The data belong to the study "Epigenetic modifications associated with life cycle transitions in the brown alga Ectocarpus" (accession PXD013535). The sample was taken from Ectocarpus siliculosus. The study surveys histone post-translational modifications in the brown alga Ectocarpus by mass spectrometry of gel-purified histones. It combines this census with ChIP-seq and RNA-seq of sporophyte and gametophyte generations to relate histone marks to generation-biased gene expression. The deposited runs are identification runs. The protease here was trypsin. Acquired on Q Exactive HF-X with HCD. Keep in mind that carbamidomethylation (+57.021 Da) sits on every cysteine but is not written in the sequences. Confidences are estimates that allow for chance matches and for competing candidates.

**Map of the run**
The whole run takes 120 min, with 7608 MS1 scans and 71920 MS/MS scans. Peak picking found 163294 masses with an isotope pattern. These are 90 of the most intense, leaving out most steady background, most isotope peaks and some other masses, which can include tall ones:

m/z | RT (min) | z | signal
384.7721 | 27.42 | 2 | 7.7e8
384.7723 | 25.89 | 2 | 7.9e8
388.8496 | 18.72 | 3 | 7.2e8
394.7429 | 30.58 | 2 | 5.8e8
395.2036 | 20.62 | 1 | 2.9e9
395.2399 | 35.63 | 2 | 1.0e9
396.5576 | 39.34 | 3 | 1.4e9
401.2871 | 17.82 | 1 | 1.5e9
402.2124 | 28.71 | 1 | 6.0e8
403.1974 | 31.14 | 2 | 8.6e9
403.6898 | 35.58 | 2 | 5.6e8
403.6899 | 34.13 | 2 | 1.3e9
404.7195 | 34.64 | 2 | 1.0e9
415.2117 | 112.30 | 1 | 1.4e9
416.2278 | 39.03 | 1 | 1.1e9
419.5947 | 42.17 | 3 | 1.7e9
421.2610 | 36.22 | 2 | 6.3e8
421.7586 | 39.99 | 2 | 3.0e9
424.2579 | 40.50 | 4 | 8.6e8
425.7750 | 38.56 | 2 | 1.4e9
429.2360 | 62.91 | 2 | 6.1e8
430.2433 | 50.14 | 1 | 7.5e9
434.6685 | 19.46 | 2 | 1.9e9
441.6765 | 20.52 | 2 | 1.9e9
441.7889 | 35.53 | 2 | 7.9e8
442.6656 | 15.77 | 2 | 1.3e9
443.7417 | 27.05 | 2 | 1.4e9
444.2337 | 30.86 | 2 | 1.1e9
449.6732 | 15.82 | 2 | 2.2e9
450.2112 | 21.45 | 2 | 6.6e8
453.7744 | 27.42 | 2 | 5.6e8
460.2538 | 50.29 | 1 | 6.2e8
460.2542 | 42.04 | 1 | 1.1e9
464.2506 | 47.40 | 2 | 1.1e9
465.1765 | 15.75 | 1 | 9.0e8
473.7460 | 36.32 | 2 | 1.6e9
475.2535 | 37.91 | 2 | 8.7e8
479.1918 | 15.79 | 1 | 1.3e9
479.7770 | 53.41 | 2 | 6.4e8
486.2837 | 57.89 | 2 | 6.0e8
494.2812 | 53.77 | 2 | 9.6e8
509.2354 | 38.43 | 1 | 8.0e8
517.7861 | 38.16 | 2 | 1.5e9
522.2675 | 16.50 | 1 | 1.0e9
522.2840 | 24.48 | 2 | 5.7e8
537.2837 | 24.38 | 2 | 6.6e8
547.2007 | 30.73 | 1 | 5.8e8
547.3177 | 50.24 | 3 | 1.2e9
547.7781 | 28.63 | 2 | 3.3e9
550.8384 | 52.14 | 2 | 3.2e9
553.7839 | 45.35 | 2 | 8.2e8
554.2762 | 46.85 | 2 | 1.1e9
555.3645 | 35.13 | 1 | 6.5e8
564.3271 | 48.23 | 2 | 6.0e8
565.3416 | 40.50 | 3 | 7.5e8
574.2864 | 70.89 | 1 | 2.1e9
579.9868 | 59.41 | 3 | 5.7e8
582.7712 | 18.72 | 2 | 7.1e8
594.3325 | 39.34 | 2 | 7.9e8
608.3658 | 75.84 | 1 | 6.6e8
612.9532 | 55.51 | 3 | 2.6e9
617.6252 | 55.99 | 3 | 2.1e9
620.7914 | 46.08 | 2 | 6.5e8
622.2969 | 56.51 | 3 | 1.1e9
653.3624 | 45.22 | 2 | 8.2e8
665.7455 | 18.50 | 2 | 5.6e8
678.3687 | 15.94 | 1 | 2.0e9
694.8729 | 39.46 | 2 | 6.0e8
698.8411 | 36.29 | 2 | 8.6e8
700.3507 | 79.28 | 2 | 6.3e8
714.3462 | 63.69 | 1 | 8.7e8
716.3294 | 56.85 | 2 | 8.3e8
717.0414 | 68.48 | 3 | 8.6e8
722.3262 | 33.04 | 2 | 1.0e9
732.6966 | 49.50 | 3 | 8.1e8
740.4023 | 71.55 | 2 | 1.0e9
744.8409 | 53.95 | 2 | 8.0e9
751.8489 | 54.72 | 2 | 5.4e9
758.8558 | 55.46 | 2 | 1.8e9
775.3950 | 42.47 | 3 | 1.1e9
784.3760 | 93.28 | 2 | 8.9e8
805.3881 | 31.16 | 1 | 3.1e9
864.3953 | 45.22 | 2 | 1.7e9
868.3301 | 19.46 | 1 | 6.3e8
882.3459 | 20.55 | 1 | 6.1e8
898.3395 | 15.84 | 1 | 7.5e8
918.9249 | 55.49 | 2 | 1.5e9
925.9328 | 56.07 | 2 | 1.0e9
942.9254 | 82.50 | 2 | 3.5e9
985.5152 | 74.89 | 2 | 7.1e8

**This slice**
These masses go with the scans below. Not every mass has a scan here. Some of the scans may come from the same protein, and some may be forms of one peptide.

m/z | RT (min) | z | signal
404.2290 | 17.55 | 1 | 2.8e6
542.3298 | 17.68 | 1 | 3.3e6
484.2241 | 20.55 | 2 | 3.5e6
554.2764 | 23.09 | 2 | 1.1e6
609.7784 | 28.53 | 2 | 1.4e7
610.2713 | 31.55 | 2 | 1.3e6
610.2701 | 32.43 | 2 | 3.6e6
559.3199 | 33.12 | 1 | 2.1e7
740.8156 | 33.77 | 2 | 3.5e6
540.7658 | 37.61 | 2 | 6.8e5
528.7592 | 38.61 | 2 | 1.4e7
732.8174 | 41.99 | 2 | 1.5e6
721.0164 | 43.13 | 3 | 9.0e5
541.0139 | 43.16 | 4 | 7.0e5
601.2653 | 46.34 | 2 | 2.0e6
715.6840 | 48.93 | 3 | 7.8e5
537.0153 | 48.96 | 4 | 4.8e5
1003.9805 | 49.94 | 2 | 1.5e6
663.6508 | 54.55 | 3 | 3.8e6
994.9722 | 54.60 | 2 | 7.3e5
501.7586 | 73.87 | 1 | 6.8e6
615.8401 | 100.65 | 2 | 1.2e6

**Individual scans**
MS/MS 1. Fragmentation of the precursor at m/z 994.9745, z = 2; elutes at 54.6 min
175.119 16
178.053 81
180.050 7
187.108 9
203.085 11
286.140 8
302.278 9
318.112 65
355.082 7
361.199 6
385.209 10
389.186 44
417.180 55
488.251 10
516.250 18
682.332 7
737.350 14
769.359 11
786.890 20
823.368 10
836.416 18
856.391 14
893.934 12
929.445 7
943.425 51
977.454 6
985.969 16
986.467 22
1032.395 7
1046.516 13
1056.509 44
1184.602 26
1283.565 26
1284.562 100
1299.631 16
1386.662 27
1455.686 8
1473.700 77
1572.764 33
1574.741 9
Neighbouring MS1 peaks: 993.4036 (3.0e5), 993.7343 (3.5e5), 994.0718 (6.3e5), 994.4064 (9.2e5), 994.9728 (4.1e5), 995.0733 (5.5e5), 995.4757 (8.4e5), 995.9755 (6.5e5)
Sequences that fit:
- MADVVSSDKLSSSGTYWR - very strong
From: protochlorophyllide reductase (POR, D8LBZ8)
Ions assigned:
175.119 16 y1
178.053 81 unassigned
180.050 7 unassigned
187.108 9 internal-VS
203.085 11 b2
286.140 8 internal-ADV
302.278 9 unassigned
318.112 65 b3
355.082 7 unassigned
361.199 6 y2
385.209 10 internal-ADVV
389.186 44 a4
417.180 55 b4
488.251 10 a5
516.250 18 b5
682.332 7 y5
737.350 14 y13++
769.359 11 y6
786.890 20 y14++
823.368 10 unassigned
836.416 18 y15++
856.391 14 y7
893.934 12 y16++
929.445 7 y17++
943.425 51 y8
977.454 6 unassigned
985.969 16 precursor-H2O++
986.467 22 precursor-NH3++
1032.395 7 unassigned
1046.516 13 b10
1056.509 44 y9
1184.602 26 y10
1283.565 26 unassigned
1284.562 100 unassigned
1299.631 16 y11
1386.662 27 y12
1455.686 8 y13-H2O
1473.700 77 y13
1572.764 33 y14
1574.741 9 unassigned

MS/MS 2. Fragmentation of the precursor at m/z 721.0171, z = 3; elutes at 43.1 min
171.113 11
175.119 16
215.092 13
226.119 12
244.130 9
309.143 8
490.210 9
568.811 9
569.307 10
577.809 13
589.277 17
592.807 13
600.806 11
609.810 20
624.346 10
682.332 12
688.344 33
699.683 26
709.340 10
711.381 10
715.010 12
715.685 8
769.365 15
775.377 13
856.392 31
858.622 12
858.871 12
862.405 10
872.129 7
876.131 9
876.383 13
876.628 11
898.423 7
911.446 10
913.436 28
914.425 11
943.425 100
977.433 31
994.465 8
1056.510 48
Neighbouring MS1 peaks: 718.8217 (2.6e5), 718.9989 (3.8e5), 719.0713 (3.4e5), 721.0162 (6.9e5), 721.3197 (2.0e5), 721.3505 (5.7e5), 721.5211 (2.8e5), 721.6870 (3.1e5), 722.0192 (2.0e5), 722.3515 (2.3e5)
Relative to scan 1, the neutral mass is about 172.10 Da heavier. Shared peaks include scan 1's y1, y5, y6, y7, y8 and y9. Shifted by that mass: scan 1's b3 to 490.210 (b4 here), b4 to 589.277 (b5 here), b5 to 688.344 (b6 here).
Sequences that fit:
- RM[+15.9949]ADVVSSDKLSSSGTYWR - very strong
From: protochlorophyllide reductase (POR, D8LBZ8)
Ions assigned:
171.113 11 unassigned
175.119 16 y1
215.092 13 unassigned
226.119 12 unassigned
244.130 9 internal-DK
309.143 8 unassigned
490.210 9 b4
568.811 9 unassigned
569.307 10 unassigned
577.809 13 unassigned
589.277 17 b5
592.807 13 y10++
600.806 11 b11-H2O++
609.810 20 b11++
624.346 10 b6-CH4SO
682.332 12 y5
688.344 33 b6
699.683 26 precursor-CH4SO+++
709.340 10 unassigned
711.381 10 b7-CH4SO
715.010 12 precursor-H2O+++
715.685 8 unassigned
769.365 15 y6
775.377 13 b7
856.392 31 y7
858.622 12 unassigned
858.871 12 unassigned
862.405 10 b8
872.129 7 unassigned
876.131 9 unassigned
876.383 13 unassigned
876.628 11 unassigned
898.423 7 unassigned
911.446 10 unassigned
913.436 28 b9-CH4SO
914.425 11 unassigned
943.425 100 y8
977.433 31 b9
994.465 8 y18-NH3++
1056.510 48 y9

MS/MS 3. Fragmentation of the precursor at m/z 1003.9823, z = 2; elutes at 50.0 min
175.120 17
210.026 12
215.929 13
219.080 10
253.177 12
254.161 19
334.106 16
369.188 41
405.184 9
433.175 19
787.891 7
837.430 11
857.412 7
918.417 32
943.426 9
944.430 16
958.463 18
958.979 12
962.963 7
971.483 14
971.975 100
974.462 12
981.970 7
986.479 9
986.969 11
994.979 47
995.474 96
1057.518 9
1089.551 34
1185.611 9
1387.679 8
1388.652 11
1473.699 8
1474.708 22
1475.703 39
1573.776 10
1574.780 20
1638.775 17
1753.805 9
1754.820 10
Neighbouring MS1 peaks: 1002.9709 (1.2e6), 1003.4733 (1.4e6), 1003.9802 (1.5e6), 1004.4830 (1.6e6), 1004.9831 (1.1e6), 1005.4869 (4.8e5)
Sequences that fit:
- M[+15.9949]ADVVSSDKLSSSGTYWR isolated at M+2 - moderate
From: protochlorophyllide reductase (POR, D8LBZ8), if the peptide is right
Ions assigned:
175.120 17 y1
210.026 12 unassigned
215.929 13 unassigned
219.080 10 b2
253.177 12 unassigned
254.161 19 unassigned
334.106 16 b3
369.188 41 unassigned
405.184 9 unassigned
433.175 19 b4
787.891 7 unassigned
837.430 11 unassigned
857.412 7 unassigned
918.417 32 unassigned
943.426 9 y8
944.430 16 y8 isotope
958.463 18 unassigned
958.979 12 unassigned
962.963 7 unassigned
971.483 14 unassigned
971.975 100 unassigned
974.462 12 unassigned
981.970 7 unassigned
986.479 9 unassigned
986.969 11 unassigned
994.979 47 unassigned
995.474 96 unassigned
1057.518 9 unassigned
1089.551 34 unassigned
1185.611 9 unassigned
1387.679 8 unassigned
1388.652 11 unassigned
1473.699 8 y13
1474.708 22 y13 isotope
1475.703 39 y13 2nd isotope
1573.776 10 unassigned
1574.780 20 unassigned
1638.775 17 unassigned
1753.805 9 unassigned
1754.820 10 unassigned

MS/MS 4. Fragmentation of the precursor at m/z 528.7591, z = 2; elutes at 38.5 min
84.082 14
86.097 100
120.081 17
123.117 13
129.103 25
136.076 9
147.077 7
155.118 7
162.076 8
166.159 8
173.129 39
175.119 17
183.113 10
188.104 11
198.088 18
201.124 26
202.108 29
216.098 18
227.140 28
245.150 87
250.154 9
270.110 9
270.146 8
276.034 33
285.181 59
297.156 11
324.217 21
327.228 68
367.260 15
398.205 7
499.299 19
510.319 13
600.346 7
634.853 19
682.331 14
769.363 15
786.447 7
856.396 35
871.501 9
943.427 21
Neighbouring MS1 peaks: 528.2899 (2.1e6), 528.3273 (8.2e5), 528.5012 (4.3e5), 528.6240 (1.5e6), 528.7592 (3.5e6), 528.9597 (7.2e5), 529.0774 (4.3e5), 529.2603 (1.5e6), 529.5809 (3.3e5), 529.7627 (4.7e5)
Against scan 1, the neutral mass is about 932.43 Da lighter. The peaks in common include that scan's y1, y5, y6, y7 and y8.
Sequences that fit:
- LSSSGTYWR - very strong
From: protochlorophyllide reductase (POR, D8LBZ8)
Ions assigned:
84.082 14 unassigned
86.097 100 imm. L/I
120.081 17 unassigned
123.117 13 unassigned
129.103 25 unassigned
136.076 9 imm. Y
147.077 7 unassigned
155.118 7 unassigned
162.076 8 unassigned
166.159 8 unassigned
173.129 39 a2
175.119 17 y1
183.113 10 b2-H2O
188.104 11 unassigned
198.088 18 unassigned
201.124 26 b2
202.108 29 unassigned
216.098 18 unassigned
227.140 28 unassigned
245.150 87 unassigned
250.154 9 unassigned
270.110 9 unassigned
270.146 8 b3-H2O
276.034 33 unassigned
285.181 59 unassigned
297.156 11 unassigned
324.217 21 unassigned
327.228 68 unassigned
367.260 15 unassigned
398.205 7 unassigned
499.299 19 unassigned
510.319 13 unassigned
600.346 7 unassigned
634.853 19 unassigned
682.331 14 y5
769.363 15 y6
786.447 7 unassigned
856.396 35 y7
871.501 9 unassigned
943.427 21 y8

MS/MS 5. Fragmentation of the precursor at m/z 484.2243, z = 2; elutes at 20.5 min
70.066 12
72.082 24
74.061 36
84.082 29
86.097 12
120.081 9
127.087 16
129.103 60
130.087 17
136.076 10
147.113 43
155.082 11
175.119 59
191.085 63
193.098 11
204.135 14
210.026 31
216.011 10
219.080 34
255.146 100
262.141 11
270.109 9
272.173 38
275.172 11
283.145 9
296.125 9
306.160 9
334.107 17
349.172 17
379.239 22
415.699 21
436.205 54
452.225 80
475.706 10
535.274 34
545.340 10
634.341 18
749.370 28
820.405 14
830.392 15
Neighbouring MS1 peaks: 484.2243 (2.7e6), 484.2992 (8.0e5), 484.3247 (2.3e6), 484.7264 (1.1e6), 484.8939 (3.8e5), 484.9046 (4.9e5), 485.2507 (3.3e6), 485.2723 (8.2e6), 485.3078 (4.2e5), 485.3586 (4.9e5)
Sequences that fit:
- M[+15.9949]ADVVSSDK - very strong
From: protochlorophyllide reductase (POR, D8LBZ8)
Ions assigned:
70.066 12 unassigned
72.082 24 imm. V
74.061 36 unassigned
84.082 29 imm. K-NH3
86.097 12 unassigned
120.081 9 unassigned
127.087 16 unassigned
129.103 60 y1-H2O
130.087 17 y1-NH3
136.076 10 unassigned
147.113 43 y1
155.082 11 b2-CH4SO
175.119 59 unassigned
191.085 63 a2
193.098 11 unassigned
204.135 14 unassigned
210.026 31 unassigned
216.011 10 unassigned
219.080 34 b2
255.146 100 unassigned
262.141 11 y2
270.109 9 b3-CH4SO
272.173 38 unassigned
275.172 11 unassigned
283.145 9 unassigned
296.125 9 unassigned
306.160 9 unassigned
334.107 17 b3
349.172 17 y3
379.239 22 unassigned
415.699 21 unassigned
436.205 54 y4
452.225 80 precursor-CH4SO++
475.706 10 precursor-NH3++
535.274 34 y5
545.340 10 unassigned
634.341 18 y6
749.370 28 y7
820.405 14 y8
830.392 15 unassigned

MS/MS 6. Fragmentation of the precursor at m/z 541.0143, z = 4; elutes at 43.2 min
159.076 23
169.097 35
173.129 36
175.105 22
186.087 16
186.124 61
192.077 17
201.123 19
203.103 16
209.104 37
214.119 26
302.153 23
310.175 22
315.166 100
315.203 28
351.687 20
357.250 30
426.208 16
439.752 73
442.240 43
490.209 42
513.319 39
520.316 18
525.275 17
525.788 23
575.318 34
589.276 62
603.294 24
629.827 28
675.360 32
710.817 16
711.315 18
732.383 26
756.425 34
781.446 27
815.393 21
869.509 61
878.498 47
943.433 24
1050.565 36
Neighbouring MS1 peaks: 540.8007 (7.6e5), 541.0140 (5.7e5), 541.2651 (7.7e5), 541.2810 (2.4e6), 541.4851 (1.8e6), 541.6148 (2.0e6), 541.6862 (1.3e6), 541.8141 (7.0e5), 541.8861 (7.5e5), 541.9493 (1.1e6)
Same neutral mass as scan 2, at another charge and at about the same time. Recurring here: that scan's b4, b5 and y8.
Sequences that fit:
- RM[+15.9949]ADVVSSDKLSSSGTYWR - weak
From: protochlorophyllide reductase (POR, D8LBZ8), if the peptide is right
Ions assigned:
159.076 23 unassigned
169.097 35 unassigned
173.129 36 unassigned
175.105 22 unassigned
186.087 16 unassigned
186.124 61 unassigned
192.077 17 unassigned
201.123 19 unassigned
203.103 16 unassigned
209.104 37 unassigned
214.119 26 unassigned
302.153 23 unassigned
310.175 22 unassigned
315.166 100 unassigned
315.203 28 unassigned
351.687 20 unassigned
357.250 30 unassigned
426.208 16 b4-CH4SO
439.752 73 unassigned
442.240 43 unassigned
490.209 42 b4
513.319 39 unassigned
520.316 18 unassigned
525.275 17 b5-CH4SO
525.788 23 unassigned
575.318 34 unassigned
589.276 62 b5
603.294 24 unassigned
629.827 28 unassigned
675.360 32 unassigned
710.817 16 unassigned
711.315 18 unassigned
732.383 26 unassigned
756.425 34 unassigned
781.446 27 unassigned
815.393 21 unassigned
869.509 61 unassigned
878.498 47 unassigned
943.433 24 y8
1050.565 36 unassigned

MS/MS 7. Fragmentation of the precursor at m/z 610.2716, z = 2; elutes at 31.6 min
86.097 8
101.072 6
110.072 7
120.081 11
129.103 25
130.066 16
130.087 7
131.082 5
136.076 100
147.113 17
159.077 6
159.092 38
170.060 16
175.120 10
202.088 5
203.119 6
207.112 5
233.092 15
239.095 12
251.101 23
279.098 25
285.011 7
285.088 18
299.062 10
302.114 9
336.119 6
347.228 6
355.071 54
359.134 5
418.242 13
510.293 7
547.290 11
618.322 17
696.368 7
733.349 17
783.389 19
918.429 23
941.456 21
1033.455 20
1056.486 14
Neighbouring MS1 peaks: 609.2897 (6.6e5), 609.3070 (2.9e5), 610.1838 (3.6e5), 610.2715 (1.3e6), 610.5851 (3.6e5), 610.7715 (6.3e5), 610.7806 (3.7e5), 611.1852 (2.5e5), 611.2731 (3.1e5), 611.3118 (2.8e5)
Sequences that fit:
- WN[+0.9840]GQDAEATAR - very strong
From: protochlorophyllide reductase (POR, D8LBZ8)
Ions assigned:
86.097 8 unassigned
101.072 6 imm. Q
110.072 7 unassigned
120.081 11 unassigned
129.103 25 unassigned
130.066 16 unassigned
130.087 7 unassigned
131.082 5 unassigned
136.076 100 unassigned
147.113 17 unassigned
159.077 6 unassigned
159.092 38 imm. W
170.060 16 unassigned
175.120 10 y1
202.088 5 unassigned
203.119 6 unassigned
207.112 5 unassigned
233.092 15 unassigned
239.095 12 unassigned
251.101 23 unassigned
279.098 25 unassigned
285.011 7 unassigned
285.088 18 b2-NH3
299.062 10 unassigned
302.114 9 b2
336.119 6 unassigned
347.228 6 unassigned
355.071 54 unassigned
359.134 5 b3
418.242 13 y4
510.293 7 unassigned
547.290 11 y5
618.322 17 y6
696.368 7 unassigned
733.349 17 y7
783.389 19 unassigned
918.429 23 y9
941.456 21 unassigned
1033.455 20 y10
1056.486 14 unassigned

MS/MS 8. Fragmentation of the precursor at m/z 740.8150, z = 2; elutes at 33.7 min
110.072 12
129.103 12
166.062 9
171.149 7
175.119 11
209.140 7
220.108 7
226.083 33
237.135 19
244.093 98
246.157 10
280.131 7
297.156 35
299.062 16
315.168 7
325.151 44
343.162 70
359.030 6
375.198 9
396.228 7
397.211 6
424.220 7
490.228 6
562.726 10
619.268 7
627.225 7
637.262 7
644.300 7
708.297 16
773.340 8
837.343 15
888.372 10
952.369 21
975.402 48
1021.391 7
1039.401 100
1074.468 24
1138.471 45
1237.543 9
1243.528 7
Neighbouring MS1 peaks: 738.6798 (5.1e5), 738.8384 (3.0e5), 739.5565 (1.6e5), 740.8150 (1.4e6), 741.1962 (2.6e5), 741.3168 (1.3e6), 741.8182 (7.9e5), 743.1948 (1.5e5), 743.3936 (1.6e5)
Sequences that fit:
- ENVVSDEAM[+15.9949]DEAR - very strong
From: protochlorophyllide reductase (POR, D8LBZ8)
Ions assigned:
110.072 12 unassigned
129.103 12 unassigned
166.062 9 unassigned
171.149 7 unassigned
175.119 11 y1
209.140 7 unassigned
220.108 7 unassigned
226.083 33 b2-H2O
237.135 19 unassigned
244.093 98 b2
246.157 10 y2
280.131 7 unassigned
297.156 35 unassigned
299.062 16 unassigned
315.168 7 a3
325.151 44 b3-H2O
343.162 70 b3
359.030 6 unassigned
375.198 9 y3
396.228 7 unassigned
397.211 6 unassigned
424.220 7 b4-H2O
490.228 6 y4
562.726 10 unassigned
619.268 7 y11++
627.225 7 unassigned
637.262 7 y5
644.300 7 y6-CH4SO
708.297 16 y6
773.340 8 b7
837.343 15 y7
888.372 10 y8-CH4SO
952.369 21 y8
975.402 48 y9-CH4SO
1021.391 7 y9-H2O
1039.401 100 y9
1074.468 24 y10-CH4SO
1138.471 45 y10
1237.543 9 y11
1243.528 7 unassigned

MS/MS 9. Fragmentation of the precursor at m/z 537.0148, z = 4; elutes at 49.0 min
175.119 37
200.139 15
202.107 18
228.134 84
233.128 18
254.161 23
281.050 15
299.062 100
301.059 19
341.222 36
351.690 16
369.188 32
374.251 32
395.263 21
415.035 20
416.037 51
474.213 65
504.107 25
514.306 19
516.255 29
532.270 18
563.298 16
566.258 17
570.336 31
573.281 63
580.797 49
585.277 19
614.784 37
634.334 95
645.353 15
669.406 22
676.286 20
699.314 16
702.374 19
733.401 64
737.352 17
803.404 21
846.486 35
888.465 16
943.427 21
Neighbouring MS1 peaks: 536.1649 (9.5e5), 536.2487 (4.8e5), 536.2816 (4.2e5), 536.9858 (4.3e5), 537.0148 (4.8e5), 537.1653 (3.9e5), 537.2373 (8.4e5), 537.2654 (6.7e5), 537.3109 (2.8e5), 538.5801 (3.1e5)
Against scan 2, the neutral mass is about 16.00 Da lighter. Shared peaks include that scan's y1 and y8. Moved by the same mass: scan 2's b4 to 474.213, b5 to 573.281.
Sequences that fit:
- RMADVVSSDKLSSSGTYWR - strong
From: protochlorophyllide reductase (POR, D8LBZ8)
Ions assigned:
175.119 37 y1
200.139 15 unassigned
202.107 18 unassigned
228.134 84 unassigned
233.128 18 unassigned
254.161 23 unassigned
281.050 15 unassigned
299.062 100 unassigned
301.059 19 unassigned
341.222 36 unassigned
351.690 16 unassigned
369.188 32 unassigned
374.251 32 unassigned
395.263 21 unassigned
415.035 20 unassigned
416.037 51 unassigned
474.213 65 b4
504.107 25 unassigned
514.306 19 unassigned
516.255 29 unassigned
532.270 18 unassigned
563.298 16 unassigned
566.258 17 unassigned
570.336 31 unassigned
573.281 63 b5
580.797 49 unassigned
585.277 19 unassigned
614.784 37 unassigned
634.334 95 unassigned
645.353 15 unassigned
669.406 22 unassigned
676.286 20 unassigned
699.314 16 unassigned
702.374 19 unassigned
733.401 64 unassigned
737.352 17 y13++
803.404 21 unassigned
846.486 35 unassigned
888.465 16 unassigned
943.427 21 y8

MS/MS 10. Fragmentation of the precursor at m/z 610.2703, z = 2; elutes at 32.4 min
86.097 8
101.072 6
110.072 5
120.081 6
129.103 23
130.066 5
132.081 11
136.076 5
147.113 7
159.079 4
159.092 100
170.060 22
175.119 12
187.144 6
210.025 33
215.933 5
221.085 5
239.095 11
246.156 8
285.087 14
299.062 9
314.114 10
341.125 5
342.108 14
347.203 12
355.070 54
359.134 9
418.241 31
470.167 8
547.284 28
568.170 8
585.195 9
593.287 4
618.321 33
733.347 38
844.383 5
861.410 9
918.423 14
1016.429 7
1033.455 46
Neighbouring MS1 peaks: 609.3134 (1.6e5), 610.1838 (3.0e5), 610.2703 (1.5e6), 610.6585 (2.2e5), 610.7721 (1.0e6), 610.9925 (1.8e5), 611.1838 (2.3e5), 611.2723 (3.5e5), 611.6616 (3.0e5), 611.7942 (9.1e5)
Same precursor as scan 7. The peaks in common include that scan's b3, y1, y4, y5, y6, y7, y9 and y10.
Sequences that fit:
- WN[+0.9840]GQDAEATAR - very strong
From: protochlorophyllide reductase (POR, D8LBZ8)
Ions assigned:
86.097 8 unassigned
101.072 6 imm. Q
110.072 5 unassigned
120.081 6 unassigned
129.103 23 unassigned
130.066 5 unassigned
132.081 11 unassigned
136.076 5 unassigned
147.113 7 unassigned
159.079 4 unassigned
159.092 100 imm. W
170.060 22 unassigned
175.119 12 y1
187.144 6 unassigned
210.025 33 unassigned
215.933 5 unassigned
221.085 5 unassigned
239.095 11 unassigned
246.156 8 y2
285.087 14 b2-NH3
299.062 9 unassigned
314.114 10 unassigned
341.125 5 b3-H2O
342.108 14 b3-NH3
347.203 12 y3
355.070 54 unassigned
359.134 9 b3
418.241 31 y4
470.167 8 b4-NH3
547.284 28 y5
568.170 8 unassigned
585.195 9 b5-NH3
593.287 4 unassigned
618.321 33 y6
733.347 38 y7
844.383 5 y8-NH3
861.410 9 y8
918.423 14 y9
1016.429 7 y10-NH3
1033.455 46 y10

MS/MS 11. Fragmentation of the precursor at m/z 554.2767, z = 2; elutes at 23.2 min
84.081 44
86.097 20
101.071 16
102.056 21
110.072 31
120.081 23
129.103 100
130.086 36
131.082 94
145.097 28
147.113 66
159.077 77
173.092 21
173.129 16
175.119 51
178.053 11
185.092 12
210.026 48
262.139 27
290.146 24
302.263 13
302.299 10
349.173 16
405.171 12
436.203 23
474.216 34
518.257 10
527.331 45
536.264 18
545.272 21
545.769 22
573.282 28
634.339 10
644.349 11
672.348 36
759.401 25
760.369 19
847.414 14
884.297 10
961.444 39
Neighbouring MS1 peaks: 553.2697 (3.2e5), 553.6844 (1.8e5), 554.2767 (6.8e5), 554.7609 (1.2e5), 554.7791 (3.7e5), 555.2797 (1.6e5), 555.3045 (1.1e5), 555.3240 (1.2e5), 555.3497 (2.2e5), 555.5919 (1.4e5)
Compared with scan 5, this peptide measures about 140.10 Da heavier. Shared peaks include that scan's y1, y2, y3, y4 and y6. Shifted by that mass: that scan's b3 to 474.216 (b4 here).
Sequences that fit:
- RMADVVSSDK - very strong
From: protochlorophyllide reductase (POR, D8LBZ8)
Ions assigned:
84.081 44 imm. K-NH3
86.097 20 unassigned
101.071 16 unassigned
102.056 21 unassigned
110.072 31 unassigned
120.081 23 unassigned
129.103 100 y1-H2O
130.086 36 y1-NH3
131.082 94 unassigned
145.097 28 unassigned
147.113 66 y1
159.077 77 unassigned
173.092 21 unassigned
173.129 16 unassigned
175.119 51 unassigned
178.053 11 unassigned
185.092 12 unassigned
210.026 48 unassigned
262.139 27 y2
290.146 24 unassigned
302.263 13 unassigned
302.299 10 unassigned
349.173 16 y3
405.171 12 unassigned
436.203 23 y4
474.216 34 b4
518.257 10 unassigned
527.331 45 unassigned
536.264 18 unassigned
545.272 21 precursor-H2O++
545.769 22 precursor-NH3++
573.282 28 b5
634.339 10 y6
644.349 11 unassigned
672.348 36 b6
759.401 25 unassigned
760.369 19 unassigned
847.414 14 unassigned
884.297 10 unassigned
961.444 39 b9

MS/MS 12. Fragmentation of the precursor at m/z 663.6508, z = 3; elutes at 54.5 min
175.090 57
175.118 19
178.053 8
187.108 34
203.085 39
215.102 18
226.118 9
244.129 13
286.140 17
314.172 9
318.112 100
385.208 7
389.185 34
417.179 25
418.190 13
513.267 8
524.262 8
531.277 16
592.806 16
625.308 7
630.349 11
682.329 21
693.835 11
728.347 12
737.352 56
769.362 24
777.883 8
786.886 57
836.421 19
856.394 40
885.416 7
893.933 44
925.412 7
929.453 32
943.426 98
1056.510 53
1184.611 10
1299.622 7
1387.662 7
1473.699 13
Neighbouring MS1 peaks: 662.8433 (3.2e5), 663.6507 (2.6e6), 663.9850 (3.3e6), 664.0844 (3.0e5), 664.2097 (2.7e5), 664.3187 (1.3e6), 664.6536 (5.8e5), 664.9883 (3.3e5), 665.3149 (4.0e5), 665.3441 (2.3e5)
Same neutral mass as scan 1, in a different charge state and at about the same time. Recurring here: scan 1's y10, y11, y13, y13++, y14++, y15++, y16++ and y17++.
Sequences that fit:
- MADVVSSDKLSSSGTYWR - very strong
From: protochlorophyllide reductase (POR, D8LBZ8)
Ions assigned:
175.090 57 a2
175.118 19 y1
178.053 8 unassigned
187.108 34 internal-VS
203.085 39 b2
215.102 18 internal-DV
226.118 9 unassigned
244.129 13 internal-DK
286.140 17 internal-ADV
314.172 9 internal-DVV
318.112 100 b3
385.208 7 internal-ADVV
389.185 34 a4
417.179 25 b4
418.190 13 internal-SSDK
513.267 8 unassigned
524.262 8 y3
531.277 16 unassigned
592.806 16 y10++
625.308 7 y4
630.349 11 unassigned
682.329 21 y5
693.835 11 y12++
728.347 12 y13-H2O++
737.352 56 y13++
769.362 24 y6
777.883 8 y14-H2O++
786.886 57 y14++
836.421 19 y15++
856.394 40 y7
885.416 7 y16-NH3++
893.933 44 y16++
925.412 7 y8-H2O
929.453 32 y17++
943.426 98 y8
1056.510 53 y9
1184.611 10 y10
1299.622 7 y11
1387.662 7 unassigned
1473.699 13 y13

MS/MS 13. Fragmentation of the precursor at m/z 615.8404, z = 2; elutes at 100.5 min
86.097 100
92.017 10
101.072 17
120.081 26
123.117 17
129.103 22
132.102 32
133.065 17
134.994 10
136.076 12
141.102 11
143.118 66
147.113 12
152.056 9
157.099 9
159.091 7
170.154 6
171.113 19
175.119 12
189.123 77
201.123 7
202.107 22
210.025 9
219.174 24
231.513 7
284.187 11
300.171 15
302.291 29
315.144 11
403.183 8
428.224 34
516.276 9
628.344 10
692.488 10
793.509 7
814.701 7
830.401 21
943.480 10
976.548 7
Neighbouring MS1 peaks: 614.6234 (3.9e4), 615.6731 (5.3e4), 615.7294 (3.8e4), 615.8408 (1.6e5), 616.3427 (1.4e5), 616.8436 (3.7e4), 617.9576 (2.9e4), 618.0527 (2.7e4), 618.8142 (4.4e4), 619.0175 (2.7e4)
Sequences that fit:
- LWQISSDLVGI - very strong
From: protochlorophyllide reductase (POR, D8LBZ8)
Ions assigned:
86.097 100 imm. L/I
92.017 10 unassigned
101.072 17 imm. Q
120.081 26 unassigned
123.117 17 unassigned
129.103 22 internal-VG-CO
132.102 32 y1
133.065 17 unassigned
134.994 10 unassigned
136.076 12 unassigned
141.102 11 unassigned
143.118 66 unassigned
147.113 12 unassigned
152.056 9 unassigned
157.099 9 internal-VG
159.091 7 imm. W
170.154 6 unassigned
171.113 19 y2-H2O
175.119 12 unassigned
189.123 77 y2
201.123 7 internal-IS
202.107 22 unassigned
210.025 9 unassigned
219.174 24 unassigned
231.513 7 unassigned
284.187 11 unassigned
300.171 15 b2
302.291 29 unassigned
315.144 11 internal-WQ
403.183 8 internal-ISSD
428.224 34 b3
516.276 9 unassigned
628.344 10 b5
692.488 10 unassigned
793.509 7 unassigned
814.701 7 unassigned
830.401 21 b7
943.480 10 b8
976.548 7 unassigned

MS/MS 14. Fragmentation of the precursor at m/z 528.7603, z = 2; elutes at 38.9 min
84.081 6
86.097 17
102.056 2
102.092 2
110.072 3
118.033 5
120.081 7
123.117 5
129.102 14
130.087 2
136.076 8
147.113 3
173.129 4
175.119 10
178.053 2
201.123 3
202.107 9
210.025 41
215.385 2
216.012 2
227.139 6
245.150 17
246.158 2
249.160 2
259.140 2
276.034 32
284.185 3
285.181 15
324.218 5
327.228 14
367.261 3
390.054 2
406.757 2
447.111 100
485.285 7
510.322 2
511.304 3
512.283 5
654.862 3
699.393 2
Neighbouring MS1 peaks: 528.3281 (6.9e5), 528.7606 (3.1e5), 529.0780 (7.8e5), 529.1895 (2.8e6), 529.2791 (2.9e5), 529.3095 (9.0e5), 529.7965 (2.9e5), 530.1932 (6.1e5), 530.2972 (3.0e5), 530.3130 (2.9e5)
Sequences that fit:
- LSSSGTYWR - strong
From: protochlorophyllide reductase (POR, D8LBZ8)
Ions assigned:
84.081 6 unassigned
86.097 17 imm. L/I
102.056 2 unassigned
102.092 2 unassigned
110.072 3 unassigned
118.033 5 unassigned
120.081 7 unassigned
123.117 5 unassigned
129.102 14 unassigned
130.087 2 unassigned
136.076 8 imm. Y
147.113 3 unassigned
173.129 4 a2
175.119 10 y1
178.053 2 unassigned
201.123 3 b2
202.107 9 unassigned
210.025 41 unassigned
215.385 2 unassigned
216.012 2 unassigned
227.139 6 unassigned
245.150 17 unassigned
246.158 2 unassigned
249.160 2 unassigned
259.140 2 unassigned
276.034 32 unassigned
284.185 3 unassigned
285.181 15 unassigned
324.218 5 unassigned
327.228 14 unassigned
367.261 3 unassigned
390.054 2 unassigned
406.757 2 unassigned
447.111 100 unassigned
485.285 7 unassigned
510.322 2 unassigned
511.304 3 unassigned
512.283 5 unassigned
654.862 3 unassigned
699.393 2 unassigned

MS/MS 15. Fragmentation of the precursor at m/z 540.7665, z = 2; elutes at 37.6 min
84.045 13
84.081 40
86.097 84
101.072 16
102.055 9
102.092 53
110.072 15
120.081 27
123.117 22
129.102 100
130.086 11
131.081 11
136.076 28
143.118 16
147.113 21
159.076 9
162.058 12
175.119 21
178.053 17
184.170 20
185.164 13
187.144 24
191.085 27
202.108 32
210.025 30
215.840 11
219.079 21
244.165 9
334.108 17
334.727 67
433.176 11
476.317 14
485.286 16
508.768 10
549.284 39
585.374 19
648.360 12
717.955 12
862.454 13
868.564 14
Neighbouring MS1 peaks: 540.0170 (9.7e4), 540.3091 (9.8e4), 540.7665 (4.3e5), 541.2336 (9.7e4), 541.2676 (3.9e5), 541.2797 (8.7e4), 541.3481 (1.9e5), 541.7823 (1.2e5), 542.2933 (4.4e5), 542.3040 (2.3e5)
Compared with scan 5, the neutral mass is about 113.08 Da heavier. Shared peaks include scan 5's b2 and b3. Shifted by that mass: that scan's y4 to 549.284 (y5 here), y5 to 648.360 (y6 here), y7 to 862.454 (y8 here).
Sequences that fit:
- M[+15.9949]ADVVSSDKL - moderate
From: protochlorophyllide reductase (POR, D8LBZ8), if the peptide is right
Ions assigned:
84.045 13 unassigned
84.081 40 imm. K-NH3
86.097 84 imm. L/I
101.072 16 unassigned
102.055 9 unassigned
102.092 53 unassigned
110.072 15 unassigned
120.081 27 unassigned
123.117 22 unassigned
129.102 100 unassigned
130.086 11 unassigned
131.081 11 unassigned
136.076 28 unassigned
143.118 16 unassigned
147.113 21 unassigned
159.076 9 unassigned
162.058 12 unassigned
175.119 21 unassigned
178.053 17 unassigned
184.170 20 unassigned
185.164 13 unassigned
187.144 24 unassigned
191.085 27 a2
202.108 32 unassigned
210.025 30 unassigned
215.840 11 unassigned
219.079 21 b2
244.165 9 unassigned
334.108 17 b3
334.727 67 unassigned
433.176 11 b4
476.317 14 unassigned
485.286 16 unassigned
508.768 10 precursor-CH4SO++
549.284 39 y5
585.374 19 unassigned
648.360 12 y6
717.955 12 unassigned
862.454 13 y8
868.564 14 unassigned

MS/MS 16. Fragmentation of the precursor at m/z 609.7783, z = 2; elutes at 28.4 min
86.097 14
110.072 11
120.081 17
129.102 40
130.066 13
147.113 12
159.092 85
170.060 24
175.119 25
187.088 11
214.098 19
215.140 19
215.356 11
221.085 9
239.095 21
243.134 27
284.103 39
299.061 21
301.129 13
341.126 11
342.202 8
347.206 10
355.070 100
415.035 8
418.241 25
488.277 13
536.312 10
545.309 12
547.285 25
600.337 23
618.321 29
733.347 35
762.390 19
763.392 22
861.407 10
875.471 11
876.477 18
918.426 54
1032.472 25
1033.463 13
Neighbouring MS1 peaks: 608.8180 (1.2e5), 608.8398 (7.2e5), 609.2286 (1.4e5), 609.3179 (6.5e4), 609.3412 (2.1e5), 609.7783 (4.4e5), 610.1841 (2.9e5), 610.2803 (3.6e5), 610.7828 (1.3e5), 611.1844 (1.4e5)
Relative to scan 10, the neutral mass is about 0.98 Da lighter. Shared peaks include that scan's y1, y3, y4, y5, y6, y7, y8 and y9. Moved by the same mass: that scan's y10 to 1032.472.
Sequences that fit:
- WNGQDAEATAR - very strong
From: protochlorophyllide reductase (POR, D8LBZ8)
Ions assigned:
86.097 14 unassigned
110.072 11 unassigned
120.081 17 unassigned
129.102 40 unassigned
130.066 13 unassigned
147.113 12 unassigned
159.092 85 imm. W
170.060 24 unassigned
175.119 25 y1
187.088 11 unassigned
214.098 19 unassigned
215.140 19 unassigned
215.356 11 unassigned
221.085 9 unassigned
239.095 21 unassigned
243.134 27 unassigned
284.103 39 b2-NH3
299.061 21 unassigned
301.129 13 b2
341.126 11 b3-NH3
342.202 8 unassigned
347.206 10 y3
355.070 100 unassigned
415.035 8 unassigned
418.241 25 y4
488.277 13 unassigned
536.312 10 unassigned
545.309 12 unassigned
547.285 25 y5
600.337 23 unassigned
618.321 29 y6
733.347 35 y7
762.390 19 unassigned
763.392 22 unassigned
861.407 10 y8
875.471 11 unassigned
876.477 18 unassigned
918.426 54 y9
1032.472 25 y10
1033.463 13 unassigned

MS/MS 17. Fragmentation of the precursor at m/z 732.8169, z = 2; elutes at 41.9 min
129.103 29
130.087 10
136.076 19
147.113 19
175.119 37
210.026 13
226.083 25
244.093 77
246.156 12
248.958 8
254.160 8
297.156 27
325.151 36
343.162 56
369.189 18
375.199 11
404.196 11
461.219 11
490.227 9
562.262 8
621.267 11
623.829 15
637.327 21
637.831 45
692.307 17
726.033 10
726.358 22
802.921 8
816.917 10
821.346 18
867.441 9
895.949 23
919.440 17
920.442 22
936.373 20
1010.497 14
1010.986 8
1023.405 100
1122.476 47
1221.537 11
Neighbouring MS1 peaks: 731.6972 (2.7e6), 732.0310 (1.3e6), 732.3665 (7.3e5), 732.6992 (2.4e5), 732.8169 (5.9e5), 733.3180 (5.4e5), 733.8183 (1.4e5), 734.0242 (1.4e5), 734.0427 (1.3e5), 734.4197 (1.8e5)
Compared with scan 8, this peptide measures about 16.00 Da lighter. Shared peaks include scan 8's b2, b3, y1, y2, y3 and y4. Moved by the same mass: that scan's y5 to 621.267, y6 to 692.307, y7 to 821.346, y8 to 936.373, y9 to 1023.405.
Sequences that fit:
- ENVVSDEAMDEAR - very strong
From: protochlorophyllide reductase (POR, D8LBZ8)
Ions assigned:
129.103 29 unassigned
130.087 10 unassigned
136.076 19 unassigned
147.113 19 unassigned
175.119 37 y1
210.026 13 unassigned
226.083 25 b2-H2O
244.093 77 b2
246.156 12 y2
248.958 8 unassigned
254.160 8 unassigned
297.156 27 unassigned
325.151 36 b3-H2O
343.162 56 b3
369.189 18 unassigned
375.199 11 y3
404.196 11 unassigned
461.219 11 unassigned
490.227 9 y4
562.262 8 unassigned
621.267 11 y5
623.829 15 unassigned
637.327 21 unassigned
637.831 45 unassigned
692.307 17 y6
726.033 10 unassigned
726.358 22 unassigned
802.921 8 unassigned
816.917 10 unassigned
821.346 18 y7
867.441 9 unassigned
895.949 23 unassigned
919.440 17 unassigned
920.442 22 unassigned
936.373 20 y8
1010.497 14 unassigned
1010.986 8 unassigned
1023.405 100 y9
1122.476 47 y10
1221.537 11 y11

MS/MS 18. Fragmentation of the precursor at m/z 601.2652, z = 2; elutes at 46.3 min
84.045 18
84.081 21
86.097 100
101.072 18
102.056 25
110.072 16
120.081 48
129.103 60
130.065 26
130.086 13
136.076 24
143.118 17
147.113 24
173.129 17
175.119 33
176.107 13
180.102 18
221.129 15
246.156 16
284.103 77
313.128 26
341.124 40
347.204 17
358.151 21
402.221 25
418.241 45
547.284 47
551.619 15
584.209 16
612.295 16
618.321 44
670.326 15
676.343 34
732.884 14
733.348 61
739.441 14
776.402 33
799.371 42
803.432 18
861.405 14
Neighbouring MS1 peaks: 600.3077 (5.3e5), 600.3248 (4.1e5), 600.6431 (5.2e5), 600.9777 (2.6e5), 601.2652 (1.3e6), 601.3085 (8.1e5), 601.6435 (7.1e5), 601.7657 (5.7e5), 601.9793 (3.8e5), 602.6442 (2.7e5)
Compared with scan 16, this peptide measures about 17.03 Da lighter. Shared peaks include scan 16's y1, y3, y4, y5, y6, y7 and y8. Moved by the same mass: that scan's b2 to 284.103.
Sequences that fit:
- WN[-17.0265]GQDAEATAR - weak
- WNGQ[-17.0265]DAEATAR - very weak
The site of the modification is ambiguous.
From: protochlorophyllide reductase (POR, D8LBZ8), if the peptide is right
Ions assigned for the leading candidate:
84.045 18 imm. E-H2O
84.081 21 unassigned
86.097 100 unassigned
101.072 18 imm. Q
102.056 25 imm. E
110.072 16 unassigned
120.081 48 unassigned
129.103 60 unassigned
130.065 26 unassigned
130.086 13 unassigned
136.076 24 unassigned
143.118 17 unassigned
147.113 24 unassigned
173.129 17 unassigned
175.119 33 y1
176.107 13 unassigned
180.102 18 unassigned
221.129 15 unassigned
246.156 16 y2
284.103 77 b2
313.128 26 a3
341.124 40 b3
347.204 17 y3
358.151 21 unassigned
402.221 25 unassigned
418.241 45 y4
547.284 47 y5
551.619 15 unassigned
584.209 16 b5
612.295 16 unassigned
618.321 44 y6
670.326 15 unassigned
676.343 34 unassigned
732.884 14 unassigned
733.348 61 y7
739.441 14 unassigned
776.402 33 unassigned
799.371 42 unassigned
803.432 18 unassigned
861.405 14 y8

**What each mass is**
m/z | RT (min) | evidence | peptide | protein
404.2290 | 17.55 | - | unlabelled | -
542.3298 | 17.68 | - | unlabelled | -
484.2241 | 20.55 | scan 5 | M[+15.9949]ADVVSSDK | POR
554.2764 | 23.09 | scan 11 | RMADVVSSDK | POR
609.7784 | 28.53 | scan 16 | WNGQDAEATAR | POR
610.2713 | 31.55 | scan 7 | WN[+0.9840]GQDAEATAR | POR
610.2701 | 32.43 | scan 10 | WN[+0.9840]GQDAEATAR | POR
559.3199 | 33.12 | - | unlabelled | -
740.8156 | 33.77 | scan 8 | ENVVSDEAM[+15.9949]DEAR | POR
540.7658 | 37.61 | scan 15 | M[+15.9949]ADVVSSDKL (uncertain) | POR, if the peptide is right
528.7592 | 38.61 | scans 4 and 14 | LSSSGTYWR | POR
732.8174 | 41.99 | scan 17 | ENVVSDEAMDEAR | POR
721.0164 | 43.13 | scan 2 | RM[+15.9949]ADVVSSDKLSSSGTYWR | POR
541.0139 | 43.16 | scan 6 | RM[+15.9949]ADVVSSDKLSSSGTYWR (uncertain) | POR, if the peptide is right
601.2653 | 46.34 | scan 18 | WN[-17.0265]GQDAEATAR (uncertain) | POR, if the peptide is right
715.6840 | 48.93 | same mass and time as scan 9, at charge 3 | RMADVVSSDKLSSSGTYWR | POR
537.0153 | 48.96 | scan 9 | RMADVVSSDKLSSSGTYWR | POR
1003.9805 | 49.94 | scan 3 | M[+15.9949]ADVVSSDKLSSSGTYWR isolated at M+2 (uncertain) | POR, if the peptide is right
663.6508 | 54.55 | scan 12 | MADVVSSDKLSSSGTYWR | POR
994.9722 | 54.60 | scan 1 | MADVVSSDKLSSSGTYWR | POR
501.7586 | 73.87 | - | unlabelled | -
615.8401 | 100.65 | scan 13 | LWQISSDLVGI | POR

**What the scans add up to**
- Scans 1, 2, 4, 5, 7, 8, 9, 10, 11, 12, 13, 14, 16 and 17: 8 peptides of protochlorophyllide reductase (POR, D8LBZ8). These scans cover residues 336-378 and 382-392 of its 392 residues. Scans 3, 6, 15 and 18 may belong here too.